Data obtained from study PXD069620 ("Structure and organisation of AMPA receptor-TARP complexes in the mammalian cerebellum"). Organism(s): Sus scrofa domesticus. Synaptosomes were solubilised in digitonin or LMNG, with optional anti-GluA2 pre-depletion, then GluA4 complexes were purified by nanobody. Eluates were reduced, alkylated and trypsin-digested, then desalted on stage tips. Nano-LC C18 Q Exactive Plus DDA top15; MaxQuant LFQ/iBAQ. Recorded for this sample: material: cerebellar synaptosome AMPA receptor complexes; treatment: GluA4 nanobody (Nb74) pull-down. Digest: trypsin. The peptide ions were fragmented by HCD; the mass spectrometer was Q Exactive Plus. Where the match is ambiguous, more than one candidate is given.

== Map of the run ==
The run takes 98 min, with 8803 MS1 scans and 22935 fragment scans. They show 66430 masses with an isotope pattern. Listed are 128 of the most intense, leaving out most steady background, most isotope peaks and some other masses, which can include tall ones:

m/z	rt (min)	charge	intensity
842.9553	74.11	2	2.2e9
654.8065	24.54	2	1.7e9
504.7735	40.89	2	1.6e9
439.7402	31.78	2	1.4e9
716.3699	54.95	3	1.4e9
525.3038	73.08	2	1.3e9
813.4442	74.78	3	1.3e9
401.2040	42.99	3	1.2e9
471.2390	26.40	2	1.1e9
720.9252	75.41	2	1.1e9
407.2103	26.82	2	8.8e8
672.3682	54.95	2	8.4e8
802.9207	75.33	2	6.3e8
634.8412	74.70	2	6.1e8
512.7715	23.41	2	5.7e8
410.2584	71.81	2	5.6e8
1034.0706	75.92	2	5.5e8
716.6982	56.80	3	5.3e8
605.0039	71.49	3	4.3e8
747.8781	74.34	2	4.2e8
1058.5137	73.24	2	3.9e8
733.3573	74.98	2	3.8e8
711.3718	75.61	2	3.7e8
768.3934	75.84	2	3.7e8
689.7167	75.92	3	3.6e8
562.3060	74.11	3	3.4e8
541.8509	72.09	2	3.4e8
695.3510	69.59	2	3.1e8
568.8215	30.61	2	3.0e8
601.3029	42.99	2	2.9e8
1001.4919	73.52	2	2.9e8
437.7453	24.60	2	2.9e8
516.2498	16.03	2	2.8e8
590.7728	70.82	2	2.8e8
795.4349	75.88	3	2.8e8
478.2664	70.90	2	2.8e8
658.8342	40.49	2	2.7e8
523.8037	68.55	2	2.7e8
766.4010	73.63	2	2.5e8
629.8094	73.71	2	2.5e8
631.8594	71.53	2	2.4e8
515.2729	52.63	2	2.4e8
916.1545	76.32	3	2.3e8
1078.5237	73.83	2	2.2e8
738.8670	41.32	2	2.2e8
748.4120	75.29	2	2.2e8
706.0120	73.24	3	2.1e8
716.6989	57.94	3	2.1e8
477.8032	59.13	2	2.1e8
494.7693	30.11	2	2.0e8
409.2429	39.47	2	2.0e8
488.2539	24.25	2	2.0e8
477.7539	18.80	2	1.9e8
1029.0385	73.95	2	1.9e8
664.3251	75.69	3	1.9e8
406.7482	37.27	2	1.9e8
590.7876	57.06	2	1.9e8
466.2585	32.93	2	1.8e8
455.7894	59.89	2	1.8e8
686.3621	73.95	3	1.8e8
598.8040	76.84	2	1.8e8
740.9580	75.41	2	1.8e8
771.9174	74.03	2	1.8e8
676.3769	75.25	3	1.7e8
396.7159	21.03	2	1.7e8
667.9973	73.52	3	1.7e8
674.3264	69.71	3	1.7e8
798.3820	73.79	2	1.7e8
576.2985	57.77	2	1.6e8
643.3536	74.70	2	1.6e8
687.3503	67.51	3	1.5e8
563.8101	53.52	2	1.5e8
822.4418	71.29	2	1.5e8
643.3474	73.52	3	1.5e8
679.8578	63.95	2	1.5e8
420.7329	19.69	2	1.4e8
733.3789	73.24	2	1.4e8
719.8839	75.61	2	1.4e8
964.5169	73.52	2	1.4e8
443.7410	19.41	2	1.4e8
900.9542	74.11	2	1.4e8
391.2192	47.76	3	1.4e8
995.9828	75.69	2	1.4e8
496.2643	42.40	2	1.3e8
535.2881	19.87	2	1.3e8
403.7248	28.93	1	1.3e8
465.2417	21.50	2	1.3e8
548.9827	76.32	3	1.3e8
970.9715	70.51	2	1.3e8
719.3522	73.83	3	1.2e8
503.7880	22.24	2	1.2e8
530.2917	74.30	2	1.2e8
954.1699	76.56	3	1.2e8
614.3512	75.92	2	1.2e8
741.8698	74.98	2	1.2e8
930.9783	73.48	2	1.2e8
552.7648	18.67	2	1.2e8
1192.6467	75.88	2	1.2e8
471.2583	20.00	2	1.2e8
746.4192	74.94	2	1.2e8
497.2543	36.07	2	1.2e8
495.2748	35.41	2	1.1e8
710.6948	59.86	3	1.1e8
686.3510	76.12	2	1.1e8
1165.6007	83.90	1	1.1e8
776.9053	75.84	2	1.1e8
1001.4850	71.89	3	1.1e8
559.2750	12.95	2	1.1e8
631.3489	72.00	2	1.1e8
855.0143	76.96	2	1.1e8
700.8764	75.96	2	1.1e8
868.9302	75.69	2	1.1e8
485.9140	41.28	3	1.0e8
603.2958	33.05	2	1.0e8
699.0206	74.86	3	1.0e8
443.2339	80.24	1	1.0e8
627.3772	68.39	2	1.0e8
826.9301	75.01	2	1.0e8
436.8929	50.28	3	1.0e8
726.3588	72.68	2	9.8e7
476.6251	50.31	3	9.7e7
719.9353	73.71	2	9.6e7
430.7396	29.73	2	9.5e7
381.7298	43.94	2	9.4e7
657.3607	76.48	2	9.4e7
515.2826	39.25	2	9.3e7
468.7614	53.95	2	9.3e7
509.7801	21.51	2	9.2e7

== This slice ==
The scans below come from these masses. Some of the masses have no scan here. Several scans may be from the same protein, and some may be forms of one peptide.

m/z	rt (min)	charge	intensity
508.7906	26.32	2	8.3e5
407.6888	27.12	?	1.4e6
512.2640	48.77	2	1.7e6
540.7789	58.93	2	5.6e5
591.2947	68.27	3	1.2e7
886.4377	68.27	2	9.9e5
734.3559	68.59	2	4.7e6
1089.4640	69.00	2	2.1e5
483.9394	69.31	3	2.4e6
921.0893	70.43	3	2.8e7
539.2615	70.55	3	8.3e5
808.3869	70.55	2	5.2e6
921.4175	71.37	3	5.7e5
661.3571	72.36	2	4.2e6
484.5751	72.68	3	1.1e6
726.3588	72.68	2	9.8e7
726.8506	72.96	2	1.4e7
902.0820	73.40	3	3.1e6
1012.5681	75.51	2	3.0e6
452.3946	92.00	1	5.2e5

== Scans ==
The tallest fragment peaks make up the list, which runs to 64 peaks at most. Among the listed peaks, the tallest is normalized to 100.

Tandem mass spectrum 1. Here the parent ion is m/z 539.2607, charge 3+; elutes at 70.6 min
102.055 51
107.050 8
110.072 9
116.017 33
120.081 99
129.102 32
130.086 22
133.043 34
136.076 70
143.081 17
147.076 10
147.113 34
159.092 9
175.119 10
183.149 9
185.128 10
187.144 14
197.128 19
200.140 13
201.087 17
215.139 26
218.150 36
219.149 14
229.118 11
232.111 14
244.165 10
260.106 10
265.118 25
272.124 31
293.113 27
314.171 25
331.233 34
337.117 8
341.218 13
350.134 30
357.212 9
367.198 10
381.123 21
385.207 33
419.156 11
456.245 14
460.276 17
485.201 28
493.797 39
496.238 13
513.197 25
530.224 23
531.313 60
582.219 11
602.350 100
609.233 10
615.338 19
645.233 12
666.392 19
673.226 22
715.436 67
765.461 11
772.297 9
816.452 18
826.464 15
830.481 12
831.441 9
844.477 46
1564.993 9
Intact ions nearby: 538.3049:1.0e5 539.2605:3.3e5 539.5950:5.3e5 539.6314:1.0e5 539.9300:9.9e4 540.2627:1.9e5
Top candidate: YEGYC[Carbamidomethyl]VELAAEIAK
Conf.: very high
Matched peaks: E immonium at 102.055, y1-H2O+ at 129.102, y1-NH3+ at 130.086, C(cam) immonium at 133.043, Y immonium at 136.076, internal AA at 143.081, y1+ at 147.113, internal LA at 185.128, y2-H2O+ at 200.140, internal AE at 201.087, y2+ at 218.150, internal VE at 229.118, internal C[Carbamidomethyl]V-CO at 232.111, internal C[Carbamidomethyl]V at 260.106, a2+ at 265.118, internal AAE at 272.124, b2+ at 293.113, internal ELA at 314.171, y3+ at 331.233, b3+ at 350.134, internal GYC[Carbamidomethyl] at 381.123, internal ELAA at 385.207, y4+ at 460.276, a4+ at 485.201, b4+ at 513.197, y5+ at 531.313, y6+ at 602.350, a5+ at 645.233, b5+ at 673.226, y7+ at 715.436, b6+ at 772.297, y8-H2O+ at 826.464, y8+ at 844.477

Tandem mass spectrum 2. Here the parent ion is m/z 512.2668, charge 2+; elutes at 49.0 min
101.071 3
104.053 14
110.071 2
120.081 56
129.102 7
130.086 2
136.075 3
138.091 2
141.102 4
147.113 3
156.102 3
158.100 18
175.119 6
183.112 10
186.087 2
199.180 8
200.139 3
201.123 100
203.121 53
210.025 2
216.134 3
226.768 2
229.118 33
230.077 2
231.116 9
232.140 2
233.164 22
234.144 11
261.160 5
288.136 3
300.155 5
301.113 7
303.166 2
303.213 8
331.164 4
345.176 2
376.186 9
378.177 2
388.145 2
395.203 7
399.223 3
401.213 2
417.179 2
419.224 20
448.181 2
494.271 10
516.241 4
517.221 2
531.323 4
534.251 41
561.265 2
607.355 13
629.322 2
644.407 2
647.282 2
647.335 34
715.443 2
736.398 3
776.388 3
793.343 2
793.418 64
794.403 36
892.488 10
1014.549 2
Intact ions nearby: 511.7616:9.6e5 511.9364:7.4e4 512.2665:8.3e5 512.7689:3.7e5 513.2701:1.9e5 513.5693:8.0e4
Top candidate: MVGELVYGR
Conf.: very high
Matched peaks: M immonium at 104.053, Y immonium at 136.075, y1+ at 175.119, a2+ at 203.121, b2+ at 231.116, y2+ at 232.140, b3+ at 288.136, internal GEL at 300.155, y3-NH3+ at 378.177, y3+ at 395.203, internal VGEL at 399.223, b4+ at 417.179, y4+ at 494.271, y5+ at 607.355, y6+ at 736.398, y7-NH3+ at 776.388, y7+ at 793.418, y8+ at 892.488
Probably mixed in: DLFIDGQSK (2+), giving y1+ at 147.113, b2+ at 229.118, y2+ at 234.144, b3+ at 376.186, y4+ at 419.224, y5+ at 534.251, y6+ at 647.335, y7+ at 794.403

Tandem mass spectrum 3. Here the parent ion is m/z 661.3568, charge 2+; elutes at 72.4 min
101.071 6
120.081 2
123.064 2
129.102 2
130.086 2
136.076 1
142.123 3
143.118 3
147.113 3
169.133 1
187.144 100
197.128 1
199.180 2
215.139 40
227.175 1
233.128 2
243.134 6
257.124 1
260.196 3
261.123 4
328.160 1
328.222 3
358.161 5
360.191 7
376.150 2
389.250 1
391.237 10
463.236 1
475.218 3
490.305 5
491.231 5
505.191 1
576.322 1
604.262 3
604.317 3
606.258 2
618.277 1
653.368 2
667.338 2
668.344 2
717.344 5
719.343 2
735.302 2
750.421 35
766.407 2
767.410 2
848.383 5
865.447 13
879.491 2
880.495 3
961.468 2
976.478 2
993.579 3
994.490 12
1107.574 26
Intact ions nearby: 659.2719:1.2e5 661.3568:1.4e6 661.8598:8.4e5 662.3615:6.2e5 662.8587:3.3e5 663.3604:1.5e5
Top candidate: TILEDPYVMLK
Conf.: very high
Matched peaks: y1-H2O+ at 129.102, y1-NH3+ at 130.086, Y immonium at 136.076, y1+ at 147.113, a2+ at 187.144, b2-H2O+ at 197.128, internal IL-CO at 199.180, b2+ at 215.139, internal IL at 227.175, internal PY-CO at 233.128, internal LE at 243.134, y2+ at 260.196, internal PY at 261.123, b3+ at 328.222, internal LED at 358.161, internal PYV at 360.191, internal DPY at 376.150, y3+ at 391.237, internal DPYV at 475.218, y4+ at 490.305, internal PYVM at 491.231, internal EDPY at 505.191, internal PYVML at 604.317, y5+ at 653.368, y6+ at 750.421, y7+ at 865.447, y8-H2O+ at 976.478, y8+ at 994.490, y9+ at 1107.574

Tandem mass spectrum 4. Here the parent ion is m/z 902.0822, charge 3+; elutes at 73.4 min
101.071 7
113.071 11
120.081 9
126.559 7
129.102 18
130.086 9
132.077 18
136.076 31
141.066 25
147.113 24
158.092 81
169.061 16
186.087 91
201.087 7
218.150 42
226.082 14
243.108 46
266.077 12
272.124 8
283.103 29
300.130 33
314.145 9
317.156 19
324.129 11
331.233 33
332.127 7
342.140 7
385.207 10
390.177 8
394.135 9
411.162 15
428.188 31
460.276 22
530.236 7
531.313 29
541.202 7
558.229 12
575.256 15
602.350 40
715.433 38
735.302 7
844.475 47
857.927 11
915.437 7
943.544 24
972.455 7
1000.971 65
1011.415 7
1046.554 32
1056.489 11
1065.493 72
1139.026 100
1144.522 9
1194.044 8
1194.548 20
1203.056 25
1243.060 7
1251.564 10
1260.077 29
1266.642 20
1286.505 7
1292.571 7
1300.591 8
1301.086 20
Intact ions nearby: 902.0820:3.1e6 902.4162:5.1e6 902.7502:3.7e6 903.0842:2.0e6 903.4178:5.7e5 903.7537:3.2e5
Relative to scan 1, the neutral mass is about 1088.46 Da heavier. Shared peaks include scan 1's y1+, y2+, y3+, y4+, y5+, y6+, y7+ and y8+.
Top candidate: NANQFEGNDRYEGYCVELAAEIAK
Conf.: very high
Matched peaks: Q immonium at 101.071, F immonium at 120.081, y1-H2O+ at 129.102, y1-NH3+ at 130.086, Y immonium at 136.076, y1+ at 147.113, a2+ at 158.092, b2-NH3+ at 169.061, b2+ at 186.087, internal AE at 201.087, y2+ at 218.150, internal NQ at 243.108, internal AAE at 272.124, b3-NH3+ at 283.103, b3+ at 300.130, internal ANQ at 314.145, y3+ at 331.233, internal CVE at 332.127, internal ELAA at 385.207, internal NQF at 390.177, b4-NH3+ at 411.162, b4+ at 428.188, y4+ at 460.276, y5+ at 531.313, b5-NH3+ at 558.229, b5+ at 575.256, y6+ at 602.350, y7+ at 715.433, y8+ at 844.475, y15++ at 857.927, y16++ at 915.437, y9+ at 943.544, y17++ at 972.455, y18++ at 1000.971, y10+ at 1046.554, y19-H2O++ at 1056.489, y19++ at 1065.493, y20++ at 1139.026, y21-H2O++ at 1194.044, y21-NH3++ at 1194.548, y21++ at 1203.056, y22-NH3++ at 1251.564, y22++ at 1260.077, y12+ at 1266.642

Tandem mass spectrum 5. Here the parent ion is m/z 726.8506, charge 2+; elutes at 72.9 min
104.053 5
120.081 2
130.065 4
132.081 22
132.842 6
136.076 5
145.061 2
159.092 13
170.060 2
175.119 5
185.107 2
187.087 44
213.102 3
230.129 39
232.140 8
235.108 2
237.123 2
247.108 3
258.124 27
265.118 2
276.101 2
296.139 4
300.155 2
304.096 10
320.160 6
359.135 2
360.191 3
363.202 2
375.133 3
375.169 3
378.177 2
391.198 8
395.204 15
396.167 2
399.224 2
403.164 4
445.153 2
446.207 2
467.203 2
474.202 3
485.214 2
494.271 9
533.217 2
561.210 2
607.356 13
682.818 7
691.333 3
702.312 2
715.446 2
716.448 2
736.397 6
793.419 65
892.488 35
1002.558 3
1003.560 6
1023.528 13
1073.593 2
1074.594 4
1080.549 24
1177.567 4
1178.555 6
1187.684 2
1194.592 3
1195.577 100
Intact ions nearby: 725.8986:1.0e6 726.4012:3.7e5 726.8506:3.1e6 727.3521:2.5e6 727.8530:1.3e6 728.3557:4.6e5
Against scan 2, the neutral mass is about 429.17 Da heavier. The peaks in common include scan 2's y1+, y2+, y3+, y4+, y5+, y6+, y7+ and y8+.
Top candidate: AWN[Deamidated]GMVGELVYGR
Conf.: very high
Matched peaks: M immonium at 104.053, Y immonium at 136.076, W immonium at 159.092, y1+ at 175.119, a2+ at 230.129, y2+ at 232.140, b2+ at 258.124, internal GEL at 300.155, internal N[Deamidated]GM at 304.096, internal VYG at 320.160, internal WN[Deamidated]G at 359.135, y6-NH3++ at 360.191, y3-NH3+ at 378.177, y3+ at 395.204, internal VGEL at 399.224, internal N[Deamidated]GMV at 403.164, y4+ at 494.271, a5+ at 533.217, b5+ at 561.210, y5+ at 607.356, y12-NH3++ at 682.818, y12++ at 691.333, y6+ at 736.397, y7+ at 793.419, y8+ at 892.488, y9+ at 1023.528, y10+ at 1080.549, y11-H2O+ at 1177.567, y11-NH3+ at 1178.555, y11+ at 1195.577

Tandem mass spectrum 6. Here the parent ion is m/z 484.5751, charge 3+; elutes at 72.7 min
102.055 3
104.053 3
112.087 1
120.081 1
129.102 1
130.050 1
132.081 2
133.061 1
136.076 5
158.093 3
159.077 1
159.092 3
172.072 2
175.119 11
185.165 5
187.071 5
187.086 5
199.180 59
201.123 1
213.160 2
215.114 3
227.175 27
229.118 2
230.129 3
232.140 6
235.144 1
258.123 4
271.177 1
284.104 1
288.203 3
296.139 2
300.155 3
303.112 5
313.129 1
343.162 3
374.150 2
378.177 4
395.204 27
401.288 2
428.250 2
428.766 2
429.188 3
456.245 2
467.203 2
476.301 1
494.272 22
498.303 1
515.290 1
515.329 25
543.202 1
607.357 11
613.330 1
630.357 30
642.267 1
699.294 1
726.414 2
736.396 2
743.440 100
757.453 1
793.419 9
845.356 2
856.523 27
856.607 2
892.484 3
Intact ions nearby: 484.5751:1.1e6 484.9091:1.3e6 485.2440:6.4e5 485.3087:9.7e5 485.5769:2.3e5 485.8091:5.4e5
Relative to scan 5, this peptide measures about 0.98 Da lighter. The peaks in common include scan 5's y1+, y2+, y3+, y4+, y5+, y6+, y7+ and y8+.
Top candidate: AWNGMVGELVYGR
Conf.: very high
Matched peaks: E immonium at 102.055, M immonium at 104.053, R-NH3 immonium at 112.087, Y immonium at 136.076, y1-NH3+ at 158.093, W immonium at 159.092, y1+ at 175.119, y2-NH3+ at 215.114, a2+ at 230.129, y2+ at 232.140, b2+ at 258.123, internal GEL at 300.155, internal NGM at 303.112, y3-NH3+ at 378.177, y3+ at 395.204, b4+ at 429.188, y4+ at 494.272, b5-NH3+ at 543.202, y5+ at 607.357, b6-NH3+ at 642.267, b7-NH3+ at 699.294, y6+ at 736.396, y7+ at 793.419, b8+ at 845.356, y8+ at 892.484

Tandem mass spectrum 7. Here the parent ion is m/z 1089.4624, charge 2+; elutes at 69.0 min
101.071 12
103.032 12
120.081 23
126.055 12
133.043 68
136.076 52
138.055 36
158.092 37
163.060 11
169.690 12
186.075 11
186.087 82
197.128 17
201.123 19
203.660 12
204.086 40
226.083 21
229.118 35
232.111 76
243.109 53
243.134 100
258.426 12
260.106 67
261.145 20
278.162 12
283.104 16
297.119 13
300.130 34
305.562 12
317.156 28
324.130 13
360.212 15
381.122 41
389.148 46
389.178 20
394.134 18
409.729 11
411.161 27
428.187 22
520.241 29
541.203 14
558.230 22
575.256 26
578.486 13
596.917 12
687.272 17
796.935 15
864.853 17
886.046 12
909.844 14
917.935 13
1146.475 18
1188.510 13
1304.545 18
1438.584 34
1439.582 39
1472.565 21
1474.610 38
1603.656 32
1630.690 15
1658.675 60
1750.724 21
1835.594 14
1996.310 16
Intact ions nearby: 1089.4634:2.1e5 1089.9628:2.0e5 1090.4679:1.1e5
Compared with scan 4, the neutral mass is about 526.31 Da lighter. The peaks in common include scan 4's b2+, b3+, b4+ and b5+. Shifted by that mass: scan 4's y10+ to 520.241 (y4+ here).
Top candidate: NANQFEGNDRYEGYC[Carbamidomethyl]VEL
Conf.: very high
Matched peaks: Q immonium at 101.071, F immonium at 120.081, C(cam) immonium at 133.043, Y immonium at 136.076, a2+ at 158.092, b2+ at 186.087, internal VE-CO at 201.123, internal VE at 229.118, internal C[Carbamidomethyl]V-CO at 232.111, internal NQ at 243.109, y2-H2O+ at 243.134, internal C[Carbamidomethyl]V at 260.106, y2+ at 261.145, b3-NH3+ at 283.104, b3+ at 300.130, y3+ at 360.212, internal GYC[Carbamidomethyl] at 381.122, internal C[Carbamidomethyl]VE at 389.148, b4-NH3+ at 411.161, b4+ at 428.187, y4+ at 520.241, b5-NH3+ at 558.230, b5+ at 575.256, b6-NH3+ at 687.272, b15++ at 909.844, b10+ at 1146.475, b12+ at 1438.584, b12+ iso1 at 1439.582, y12+ at 1474.610, y13+ at 1603.656, a14+ at 1630.690, b14+ at 1658.675, y14+ at 1750.724

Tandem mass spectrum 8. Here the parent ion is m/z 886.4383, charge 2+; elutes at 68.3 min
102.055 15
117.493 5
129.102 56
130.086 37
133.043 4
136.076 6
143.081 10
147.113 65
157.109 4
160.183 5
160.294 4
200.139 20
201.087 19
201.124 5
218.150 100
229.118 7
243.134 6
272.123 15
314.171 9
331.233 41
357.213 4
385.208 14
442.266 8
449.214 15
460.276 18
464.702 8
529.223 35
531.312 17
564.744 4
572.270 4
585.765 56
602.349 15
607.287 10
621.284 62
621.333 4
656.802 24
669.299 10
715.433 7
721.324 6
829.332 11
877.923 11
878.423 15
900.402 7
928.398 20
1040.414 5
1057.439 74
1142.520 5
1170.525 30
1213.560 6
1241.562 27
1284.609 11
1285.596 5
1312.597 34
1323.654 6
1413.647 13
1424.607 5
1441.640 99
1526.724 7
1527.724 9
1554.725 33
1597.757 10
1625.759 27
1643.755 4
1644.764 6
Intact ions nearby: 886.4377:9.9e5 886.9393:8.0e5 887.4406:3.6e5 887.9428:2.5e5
Compared with scan 1, the neutral mass is about 156.10 Da heavier. Recurring here: scan 1's y1+, y2+, y3+, y4+, y5+, y6+ and y7+. Moved by the same mass: that scan's b2+ to 449.214 (b3+ here), b4+ to 669.299 (b5+ here), b5+ to 829.332 (b6+ here), b6+ to 928.398 (b7+ here).
Top candidate: RYEGYC[Carbamidomethyl]VELAAEIAK
Conf.: very high
Matched peaks: E immonium at 102.055, y1-H2O+ at 129.102, y1-NH3+ at 130.086, C(cam) immonium at 133.043, Y immonium at 136.076, internal AA at 143.081, y1+ at 147.113, y2-H2O+ at 200.139, internal AE at 201.087, y2-NH3+ at 201.124, y2+ at 218.150, internal VE at 229.118, internal EL at 243.134, internal AAE at 272.123, internal ELA at 314.171, y3+ at 331.233, internal ELAA at 385.208, y4-H2O+ at 442.266, b3+ at 449.214, y4+ at 460.276, b7++ at 464.702, b8++ at 529.223, y5+ at 531.312, b9++ at 585.765, y6+ at 602.349, b10++ at 621.284, b11++ at 656.802, b5+ at 669.299, y7+ at 715.433, b12++ at 721.324, b6+ at 829.332, precursor-NH3++ at 877.923, precursor-NH3++ iso1 at 878.423, a7+ at 900.402, b7+ at 928.398, b8-NH3+ at 1040.414, b8+ at 1057.439, b9+ at 1170.525, a10+ at 1213.560, b10+ at 1241.562, a11+ at 1284.609, b11+ at 1312.597, y12+ at 1323.654, a12+ at 1413.647, b12-NH3+ at 1424.607, b12+ at 1441.640, a13+ at 1526.724, a13+ iso1 at 1527.724, b13+ at 1554.725, y14-H2O+ at 1597.757, b14+ at 1625.759

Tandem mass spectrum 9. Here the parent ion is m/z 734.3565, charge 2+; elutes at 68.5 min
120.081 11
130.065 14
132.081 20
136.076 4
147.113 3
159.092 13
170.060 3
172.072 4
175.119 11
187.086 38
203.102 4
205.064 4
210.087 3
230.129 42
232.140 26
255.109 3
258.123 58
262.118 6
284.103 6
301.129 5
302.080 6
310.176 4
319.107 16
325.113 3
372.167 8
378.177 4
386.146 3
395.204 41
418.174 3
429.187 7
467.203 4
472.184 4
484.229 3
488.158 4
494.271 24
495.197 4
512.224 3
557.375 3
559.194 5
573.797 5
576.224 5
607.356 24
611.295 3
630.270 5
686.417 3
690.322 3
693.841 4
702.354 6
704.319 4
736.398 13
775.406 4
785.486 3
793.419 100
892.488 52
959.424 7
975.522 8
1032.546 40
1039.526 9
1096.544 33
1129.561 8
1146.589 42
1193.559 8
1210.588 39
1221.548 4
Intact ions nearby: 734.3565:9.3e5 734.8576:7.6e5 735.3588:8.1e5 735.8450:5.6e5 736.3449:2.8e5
Against scan 6, this peptide measures about 15.99 Da heavier. The peaks in common include that scan's y1+, y2+, y3+, y4+, y5+, y6+, y7+ and y8+.
Top candidate: AWNGM[Oxidation]VGELVYGR
Conf.: very high
Matched peaks: Y immonium at 136.076, W immonium at 159.092, internal NG at 172.072, y1+ at 175.119, internal GM[Oxidation] at 205.064, a2+ at 230.129, y2+ at 232.140, b2+ at 258.123, internal WN at 301.129, internal NGM[Oxidation] at 319.107, b3+ at 372.167, y3-NH3+ at 378.177, y3+ at 395.204, internal NGM[Oxidation]V at 418.174, b4+ at 429.187, y4+ at 494.271, b5-CH4SO+ at 512.224, b5-NH3+ at 559.194, b5+ at 576.224, y5+ at 607.356, b6-CH4SO+ at 611.295, y12-NH3++ at 690.322, precursor-CH4SO++ at 702.354, y6+ at 736.398, y7-H2O+ at 775.406, y7+ at 793.419, y8+ at 892.488, y9-CH4SO+ at 975.522, y10-CH4SO+ at 1032.546, y9+ at 1039.526, y10+ at 1096.544, y11-CH4SO+ at 1146.589, y11-NH3+ at 1193.559, y11+ at 1210.588

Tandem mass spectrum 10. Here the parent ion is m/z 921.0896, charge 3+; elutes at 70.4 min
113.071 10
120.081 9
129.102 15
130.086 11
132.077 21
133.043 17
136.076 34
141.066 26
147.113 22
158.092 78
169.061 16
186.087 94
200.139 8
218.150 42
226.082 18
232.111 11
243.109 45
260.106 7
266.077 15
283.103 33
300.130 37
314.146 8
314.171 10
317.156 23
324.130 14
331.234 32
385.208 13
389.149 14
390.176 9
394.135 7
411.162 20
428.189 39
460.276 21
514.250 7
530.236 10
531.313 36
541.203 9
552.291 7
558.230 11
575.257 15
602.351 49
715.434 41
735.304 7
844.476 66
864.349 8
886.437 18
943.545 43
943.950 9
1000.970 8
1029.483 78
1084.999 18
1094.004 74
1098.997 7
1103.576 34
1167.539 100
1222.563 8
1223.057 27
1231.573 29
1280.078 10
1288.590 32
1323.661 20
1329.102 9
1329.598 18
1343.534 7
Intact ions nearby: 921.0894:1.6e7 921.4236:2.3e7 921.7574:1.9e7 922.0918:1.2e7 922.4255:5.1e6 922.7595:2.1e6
Against scan 4, this peptide measures about 57.02 Da heavier. Shared peaks include that scan's y2+, y3+, y4+, y5+, y6+, y7+, y8+ and y9+. Moved by the same mass, divided by the ion's charge: that scan's y10+ to 1103.576, y12+ to 1323.661, y15++ to 886.437, y16++ to 943.950, y17++ to 1000.970.
Top candidate: NANQFEGNDRYEGYC[Carbamidomethyl]VELAAEIAK
Conf.: very high
Matched peaks: F immonium at 120.081, y1-H2O+ at 129.102, y1-NH3+ at 130.086, C(cam) immonium at 133.043, Y immonium at 136.076, y1+ at 147.113, a2+ at 158.092, b2-NH3+ at 169.061, b2+ at 186.087, y2-H2O+ at 200.139, y2+ at 218.150, internal C[Carbamidomethyl]V-CO at 232.111, internal NQ at 243.109, internal C[Carbamidomethyl]V at 260.106, b3-NH3+ at 283.103, b3+ at 300.130, internal ANQ at 314.146, internal ELA at 314.171, y3+ at 331.234, internal ELAA at 385.208, internal C[Carbamidomethyl]VE at 389.149, internal NQF at 390.176, b4-NH3+ at 411.162, b4+ at 428.189, y4+ at 460.276, y5+ at 531.313, y10++ at 552.291, b5-NH3+ at 558.230, b5+ at 575.257, y6+ at 602.351, y7+ at 715.434, y8+ at 844.476, y15++ at 886.437, y9+ at 943.545, y16++ at 943.950, y17++ at 1000.970, y18++ at 1029.483, y19-H2O++ at 1084.999, y19++ at 1094.004, y10+ at 1103.576, y20++ at 1167.539, y21-H2O++ at 1222.563, y21-NH3++ at 1223.057, y21++ at 1231.573, y22-NH3++ at 1280.078, y22++ at 1288.590, y12+ at 1323.661

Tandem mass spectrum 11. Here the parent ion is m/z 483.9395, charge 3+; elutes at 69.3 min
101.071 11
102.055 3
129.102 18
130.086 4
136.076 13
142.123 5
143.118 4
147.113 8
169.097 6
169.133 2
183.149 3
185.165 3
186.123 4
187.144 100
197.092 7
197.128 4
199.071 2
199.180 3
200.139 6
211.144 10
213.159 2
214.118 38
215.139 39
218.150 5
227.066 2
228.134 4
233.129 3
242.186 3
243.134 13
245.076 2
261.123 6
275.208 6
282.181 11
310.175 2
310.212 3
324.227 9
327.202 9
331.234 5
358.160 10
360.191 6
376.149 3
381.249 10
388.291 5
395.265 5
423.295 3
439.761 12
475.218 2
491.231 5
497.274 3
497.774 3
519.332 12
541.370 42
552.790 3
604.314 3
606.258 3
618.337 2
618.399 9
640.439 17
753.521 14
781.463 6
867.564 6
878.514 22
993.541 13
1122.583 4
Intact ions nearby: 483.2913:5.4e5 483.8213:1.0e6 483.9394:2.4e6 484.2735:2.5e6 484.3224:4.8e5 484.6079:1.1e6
Relative to scan 3, the neutral mass is about 128.10 Da heavier. The peaks in common include that scan's b2+ and y1+. Shifted by that mass: that scan's y2+ to 388.291 (y3+ here), y3+ to 519.332 (y4+ here), y4+ to 618.399 (y5+ here), y5+ to 781.463 (y6+ here), y6+ to 878.514 (y7+ here).
Top candidate: TILEDPYVMLKK
Conf.: very high
Matched peaks: E immonium at 102.055, y1-H2O+ at 129.102, y1-NH3+ at 130.086, Y immonium at 136.076, y1+ at 147.113, a2+ at 187.144, b2-H2O+ at 197.128, b2+ at 215.139, internal ED-H2O at 227.066, internal PY-CO at 233.129, internal LK at 242.186, internal LE at 243.134, internal ED at 245.076, internal PY at 261.123, y2+ at 275.208, b3-H2O+ at 310.212, internal LED at 358.160, internal PYV at 360.191, internal DPY at 376.149, y3+ at 388.291, y7++ at 439.761, internal DPYV at 475.218, internal PYVM at 491.231, y8++ at 497.274, y8++ iso1 at 497.774, y4+ at 519.332, y9-H2O++ at 552.790, internal PYVML at 604.314, y10++ at 618.337, y5+ at 618.399, y6+ at 781.463, y7+ at 878.514, y8+ at 993.541, y9+ at 1122.583

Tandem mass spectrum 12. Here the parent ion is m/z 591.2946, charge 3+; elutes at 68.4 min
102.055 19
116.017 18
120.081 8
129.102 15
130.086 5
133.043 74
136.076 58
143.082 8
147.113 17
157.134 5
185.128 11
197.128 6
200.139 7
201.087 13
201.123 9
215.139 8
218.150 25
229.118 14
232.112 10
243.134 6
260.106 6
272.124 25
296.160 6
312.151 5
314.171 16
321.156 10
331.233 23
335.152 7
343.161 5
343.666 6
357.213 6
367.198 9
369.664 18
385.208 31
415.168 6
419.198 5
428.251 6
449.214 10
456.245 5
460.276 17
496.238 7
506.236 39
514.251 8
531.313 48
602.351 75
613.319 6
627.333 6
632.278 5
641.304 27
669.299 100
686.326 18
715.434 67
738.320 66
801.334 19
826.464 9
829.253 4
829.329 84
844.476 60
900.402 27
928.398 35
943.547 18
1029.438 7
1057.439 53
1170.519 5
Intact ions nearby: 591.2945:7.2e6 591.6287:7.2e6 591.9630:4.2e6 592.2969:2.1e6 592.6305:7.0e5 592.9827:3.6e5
Same neutral mass as scan 8, in a different charge state and at about the same time. Shared peaks include that scan's b9+, y1+, y2+, y3+, y4+, y5+, y6+ and y7+.
Top candidate: RYEGYC[Carbamidomethyl]VELAAEIAK
Conf.: very high
Matched peaks: E immonium at 102.055, y1-H2O+ at 129.102, y1-NH3+ at 130.086, C(cam) immonium at 133.043, Y immonium at 136.076, internal AA at 143.082, y1+ at 147.113, internal LA-CO at 157.134, internal LA at 185.128, y2-H2O+ at 200.139, internal AE at 201.087, y2-NH3+ at 201.123, internal EL-CO at 215.139, y2+ at 218.150, internal VE at 229.118, internal C[Carbamidomethyl]V-CO at 232.112, internal EL at 243.134, internal C[Carbamidomethyl]V at 260.106, internal AAE at 272.124, internal ELA-H2O at 296.160, internal ELA at 314.171, y3+ at 331.233, b5++ at 335.152, internal ELAA at 385.208, b6++ at 415.168, b3+ at 449.214, y4+ at 460.276, b4+ at 506.236, y5+ at 531.313, y6+ at 602.351, a5+ at 641.304, b5+ at 669.299, y7+ at 715.434, a6+ at 801.334, y8-H2O+ at 826.464, b6+ at 829.329, y8+ at 844.476, a7+ at 900.402, b7+ at 928.398, y9+ at 943.547, a8+ at 1029.438, b8+ at 1057.439, b9+ at 1170.519

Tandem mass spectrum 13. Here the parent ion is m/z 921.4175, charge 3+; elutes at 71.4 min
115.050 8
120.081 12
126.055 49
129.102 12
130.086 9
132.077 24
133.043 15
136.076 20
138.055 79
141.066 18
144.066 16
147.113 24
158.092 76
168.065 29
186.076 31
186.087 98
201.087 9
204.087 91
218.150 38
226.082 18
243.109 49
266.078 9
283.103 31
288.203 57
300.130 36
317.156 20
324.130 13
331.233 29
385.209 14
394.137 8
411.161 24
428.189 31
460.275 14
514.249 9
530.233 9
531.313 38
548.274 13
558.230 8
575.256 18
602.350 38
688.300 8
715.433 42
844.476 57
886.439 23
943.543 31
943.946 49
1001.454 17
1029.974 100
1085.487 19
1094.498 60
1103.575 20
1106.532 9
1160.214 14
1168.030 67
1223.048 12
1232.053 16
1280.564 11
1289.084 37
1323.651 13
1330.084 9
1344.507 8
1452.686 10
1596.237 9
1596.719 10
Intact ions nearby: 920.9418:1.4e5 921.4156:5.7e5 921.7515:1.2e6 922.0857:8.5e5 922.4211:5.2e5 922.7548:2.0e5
Against scan 10, this peptide measures about 0.98 Da heavier. Shared peaks include scan 10's y6+, y7+, y8+, y9+, y10+, y12+, y15++ and y16++. Shifted by that mass, divided by the ion's charge: scan 10's y17++ to 1001.454, y18++ to 1029.974, y19++ to 1094.498, y20++ to 1168.030, y21++ to 1232.053.
Top candidate: NANQFEGN[Deamidated]DRYEGYC[Carbamidomethyl]VELAAEIAK
Conf.: very high
Matched peaks: F immonium at 120.081, y1-H2O+ at 129.102, y1-NH3+ at 130.086, C(cam) immonium at 133.043, Y immonium at 136.076, y1+ at 147.113, a2+ at 158.092, b2+ at 186.087, internal AE at 201.087, y2+ at 218.150, internal NQ at 243.109, b3-NH3+ at 283.103, b3+ at 300.130, y3+ at 331.233, internal ELAA at 385.209, b4-NH3+ at 411.161, b4+ at 428.189, y4+ at 460.275, y5+ at 531.313, b5-NH3+ at 558.230, b5+ at 575.256, y6+ at 602.350, y7+ at 715.433, y8+ at 844.476, y15++ at 886.439, y9+ at 943.543, y16++ at 943.946, y17++ at 1001.454, y18++ at 1029.974, y19-H2O++ at 1085.487, y19++ at 1094.498, y10+ at 1103.575, y20++ at 1168.030, y21-H2O++ at 1223.048, y21++ at 1232.053, y22-NH3++ at 1280.564, y22++ at 1289.084, y12+ at 1323.651

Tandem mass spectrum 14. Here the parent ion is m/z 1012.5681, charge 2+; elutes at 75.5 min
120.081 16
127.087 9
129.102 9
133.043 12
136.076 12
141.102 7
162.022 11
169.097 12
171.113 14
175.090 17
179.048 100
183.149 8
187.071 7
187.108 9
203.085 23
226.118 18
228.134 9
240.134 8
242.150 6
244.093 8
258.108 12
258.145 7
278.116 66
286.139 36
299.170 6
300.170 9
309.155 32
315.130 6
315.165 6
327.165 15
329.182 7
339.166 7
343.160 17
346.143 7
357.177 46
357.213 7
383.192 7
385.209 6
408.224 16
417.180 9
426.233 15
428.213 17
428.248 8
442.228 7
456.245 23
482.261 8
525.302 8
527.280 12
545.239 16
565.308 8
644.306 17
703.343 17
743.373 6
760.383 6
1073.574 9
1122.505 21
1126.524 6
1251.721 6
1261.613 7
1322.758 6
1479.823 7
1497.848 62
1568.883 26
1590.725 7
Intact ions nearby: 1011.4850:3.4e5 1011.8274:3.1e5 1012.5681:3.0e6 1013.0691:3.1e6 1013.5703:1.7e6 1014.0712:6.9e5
Top candidate: ADVAVAPLTITLVREEVID
Conf.: high
Matched peaks: b2+ at 187.071, internal AVA at 242.150, a3+ at 258.145, b3+ at 286.139, a4+ at 329.182, b4-H2O+ at 339.166, b4+ at 357.177, internal DVAV at 385.209, a5+ at 428.248, b5+ at 456.245, b6+ at 527.280, y6+ at 760.383, y9+ at 1073.574, y13+ at 1497.848, y14+ at 1568.883

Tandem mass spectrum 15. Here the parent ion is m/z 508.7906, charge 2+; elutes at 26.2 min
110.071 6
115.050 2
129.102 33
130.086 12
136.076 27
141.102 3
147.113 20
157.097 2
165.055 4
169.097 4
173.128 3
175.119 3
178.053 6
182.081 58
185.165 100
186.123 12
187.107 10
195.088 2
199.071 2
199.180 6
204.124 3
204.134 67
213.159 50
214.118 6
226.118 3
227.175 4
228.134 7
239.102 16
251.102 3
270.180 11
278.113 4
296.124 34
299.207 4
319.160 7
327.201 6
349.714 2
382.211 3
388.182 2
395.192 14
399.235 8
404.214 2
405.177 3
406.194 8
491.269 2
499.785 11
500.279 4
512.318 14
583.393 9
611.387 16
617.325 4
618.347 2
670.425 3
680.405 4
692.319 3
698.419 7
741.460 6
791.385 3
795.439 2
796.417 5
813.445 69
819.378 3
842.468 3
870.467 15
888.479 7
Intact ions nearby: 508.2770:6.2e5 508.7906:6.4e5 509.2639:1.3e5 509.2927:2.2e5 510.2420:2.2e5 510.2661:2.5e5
Top candidate: RLEIVSDGK
Conf.: very high
Matched peaks: y1-H2O+ at 129.102, y1-NH3+ at 130.086, y1+ at 147.113, y2-H2O+ at 186.123, y2-NH3+ at 187.107, y4-NH3++ at 195.088, y2+ at 204.134, y3+ at 319.160, b6++ at 349.714, b3-NH3+ at 382.211, y4-H2O+ at 388.182, b3+ at 399.235, y4+ at 406.194, precursor-H2O++ at 499.785, precursor-NH3++ at 500.279, b4+ at 512.318, a5+ at 583.393, b5+ at 611.387, y6+ at 618.347, a6+ at 670.425, b6-H2O+ at 680.405, b6+ at 698.419, b7-H2O+ at 795.439, b7-NH3+ at 796.417, b7+ at 813.445, y8-H2O+ at 842.468, b8+ at 870.467

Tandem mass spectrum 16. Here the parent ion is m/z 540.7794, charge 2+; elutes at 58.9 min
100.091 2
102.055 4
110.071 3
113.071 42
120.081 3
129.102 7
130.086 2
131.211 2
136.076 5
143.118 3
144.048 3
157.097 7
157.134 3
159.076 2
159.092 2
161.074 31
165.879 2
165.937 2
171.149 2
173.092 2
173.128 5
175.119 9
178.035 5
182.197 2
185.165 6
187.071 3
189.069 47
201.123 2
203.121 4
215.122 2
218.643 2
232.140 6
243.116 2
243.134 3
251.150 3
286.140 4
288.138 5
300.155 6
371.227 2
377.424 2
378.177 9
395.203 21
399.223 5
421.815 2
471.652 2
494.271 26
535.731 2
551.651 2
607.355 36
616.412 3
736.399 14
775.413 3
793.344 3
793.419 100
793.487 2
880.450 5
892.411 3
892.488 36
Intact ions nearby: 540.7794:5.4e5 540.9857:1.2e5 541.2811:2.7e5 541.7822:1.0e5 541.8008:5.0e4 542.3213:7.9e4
Against scan 2, the neutral mass is about 57.03 Da heavier. Recurring here: scan 2's y1+, y2+, y3+, y4+, y5+, y6+, y7+ and y8+. Shifted by that mass: scan 2's b2+ to 288.138 (b3+ here).
Top candidate: GMVGELVYGR
Conf.: very high
Matched peaks: E immonium at 102.055, internal VG-CO at 129.102, Y immonium at 136.076, internal VG at 157.097, internal GE-CO at 159.076, a2+ at 161.074, y1+ at 175.119, internal GE at 187.071, b2+ at 189.069, y2+ at 232.140, internal EL at 243.134, internal VGE at 286.140, b3+ at 288.138, internal GEL at 300.155, y3-NH3+ at 378.177, y3+ at 395.203, internal VGEL at 399.223, y4+ at 494.271, y5+ at 607.355, y6+ at 736.399, y7-H2O+ at 775.413, y7+ at 793.419, y8+ at 892.488

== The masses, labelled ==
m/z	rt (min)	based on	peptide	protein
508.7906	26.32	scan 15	RLEIVSDGK	GRIA1
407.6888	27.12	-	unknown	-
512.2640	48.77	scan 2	MVGELVYGR	GRIA1
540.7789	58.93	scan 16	GMVGELVYGR	GRIA1
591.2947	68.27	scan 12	RYEGYC[Carbamidomethyl]VELAAEIAK	GRIA1
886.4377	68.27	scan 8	RYEGYC[Carbamidomethyl]VELAAEIAK	GRIA1
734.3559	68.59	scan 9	AWNGM[Oxidation]VGELVYGR	GRIA1
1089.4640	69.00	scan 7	NANQFEGNDRYEGYC[Carbamidomethyl]VEL	GRIA1
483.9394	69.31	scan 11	TILEDPYVMLKK	GRIA1
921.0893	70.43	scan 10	NANQFEGNDRYEGYC[Carbamidomethyl]VELAAEIAK	GRIA1
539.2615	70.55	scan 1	YEGYC[Carbamidomethyl]VELAAEIAK	GRIA1
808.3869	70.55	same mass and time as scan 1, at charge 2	YEGYC[Carbamidomethyl]VELAAEIAK	GRIA1
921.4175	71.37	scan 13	NANQFEGN[Deamidated]DRYEGYC[Carbamidomethyl]VELAAEIAK	GRIA1
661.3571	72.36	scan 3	TILEDPYVMLK	GRIA1
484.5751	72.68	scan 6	AWNGMVGELVYGR	GRIA1
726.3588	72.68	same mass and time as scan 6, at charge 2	AWNGMVGELVYGR	GRIA1
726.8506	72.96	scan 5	AWN[Deamidated]GMVGELVYGR	GRIA1
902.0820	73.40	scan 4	NANQFEGNDRYEGYCVELAAEIAK	GRIA1
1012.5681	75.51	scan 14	ADVAVAPLTITLVREEVID	GRIA1
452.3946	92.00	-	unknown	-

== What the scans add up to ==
- Scans 1, 2, 3, 4, 5, 6, 7, 8, 9, 10, 11, 12, 13, 14, 15 and 16: 11 peptides of Glutamate receptor (GRIA1, A0A8D1UTC3). These scans cover residues 413-448, 455-463 and 473-504 of its 906 residues.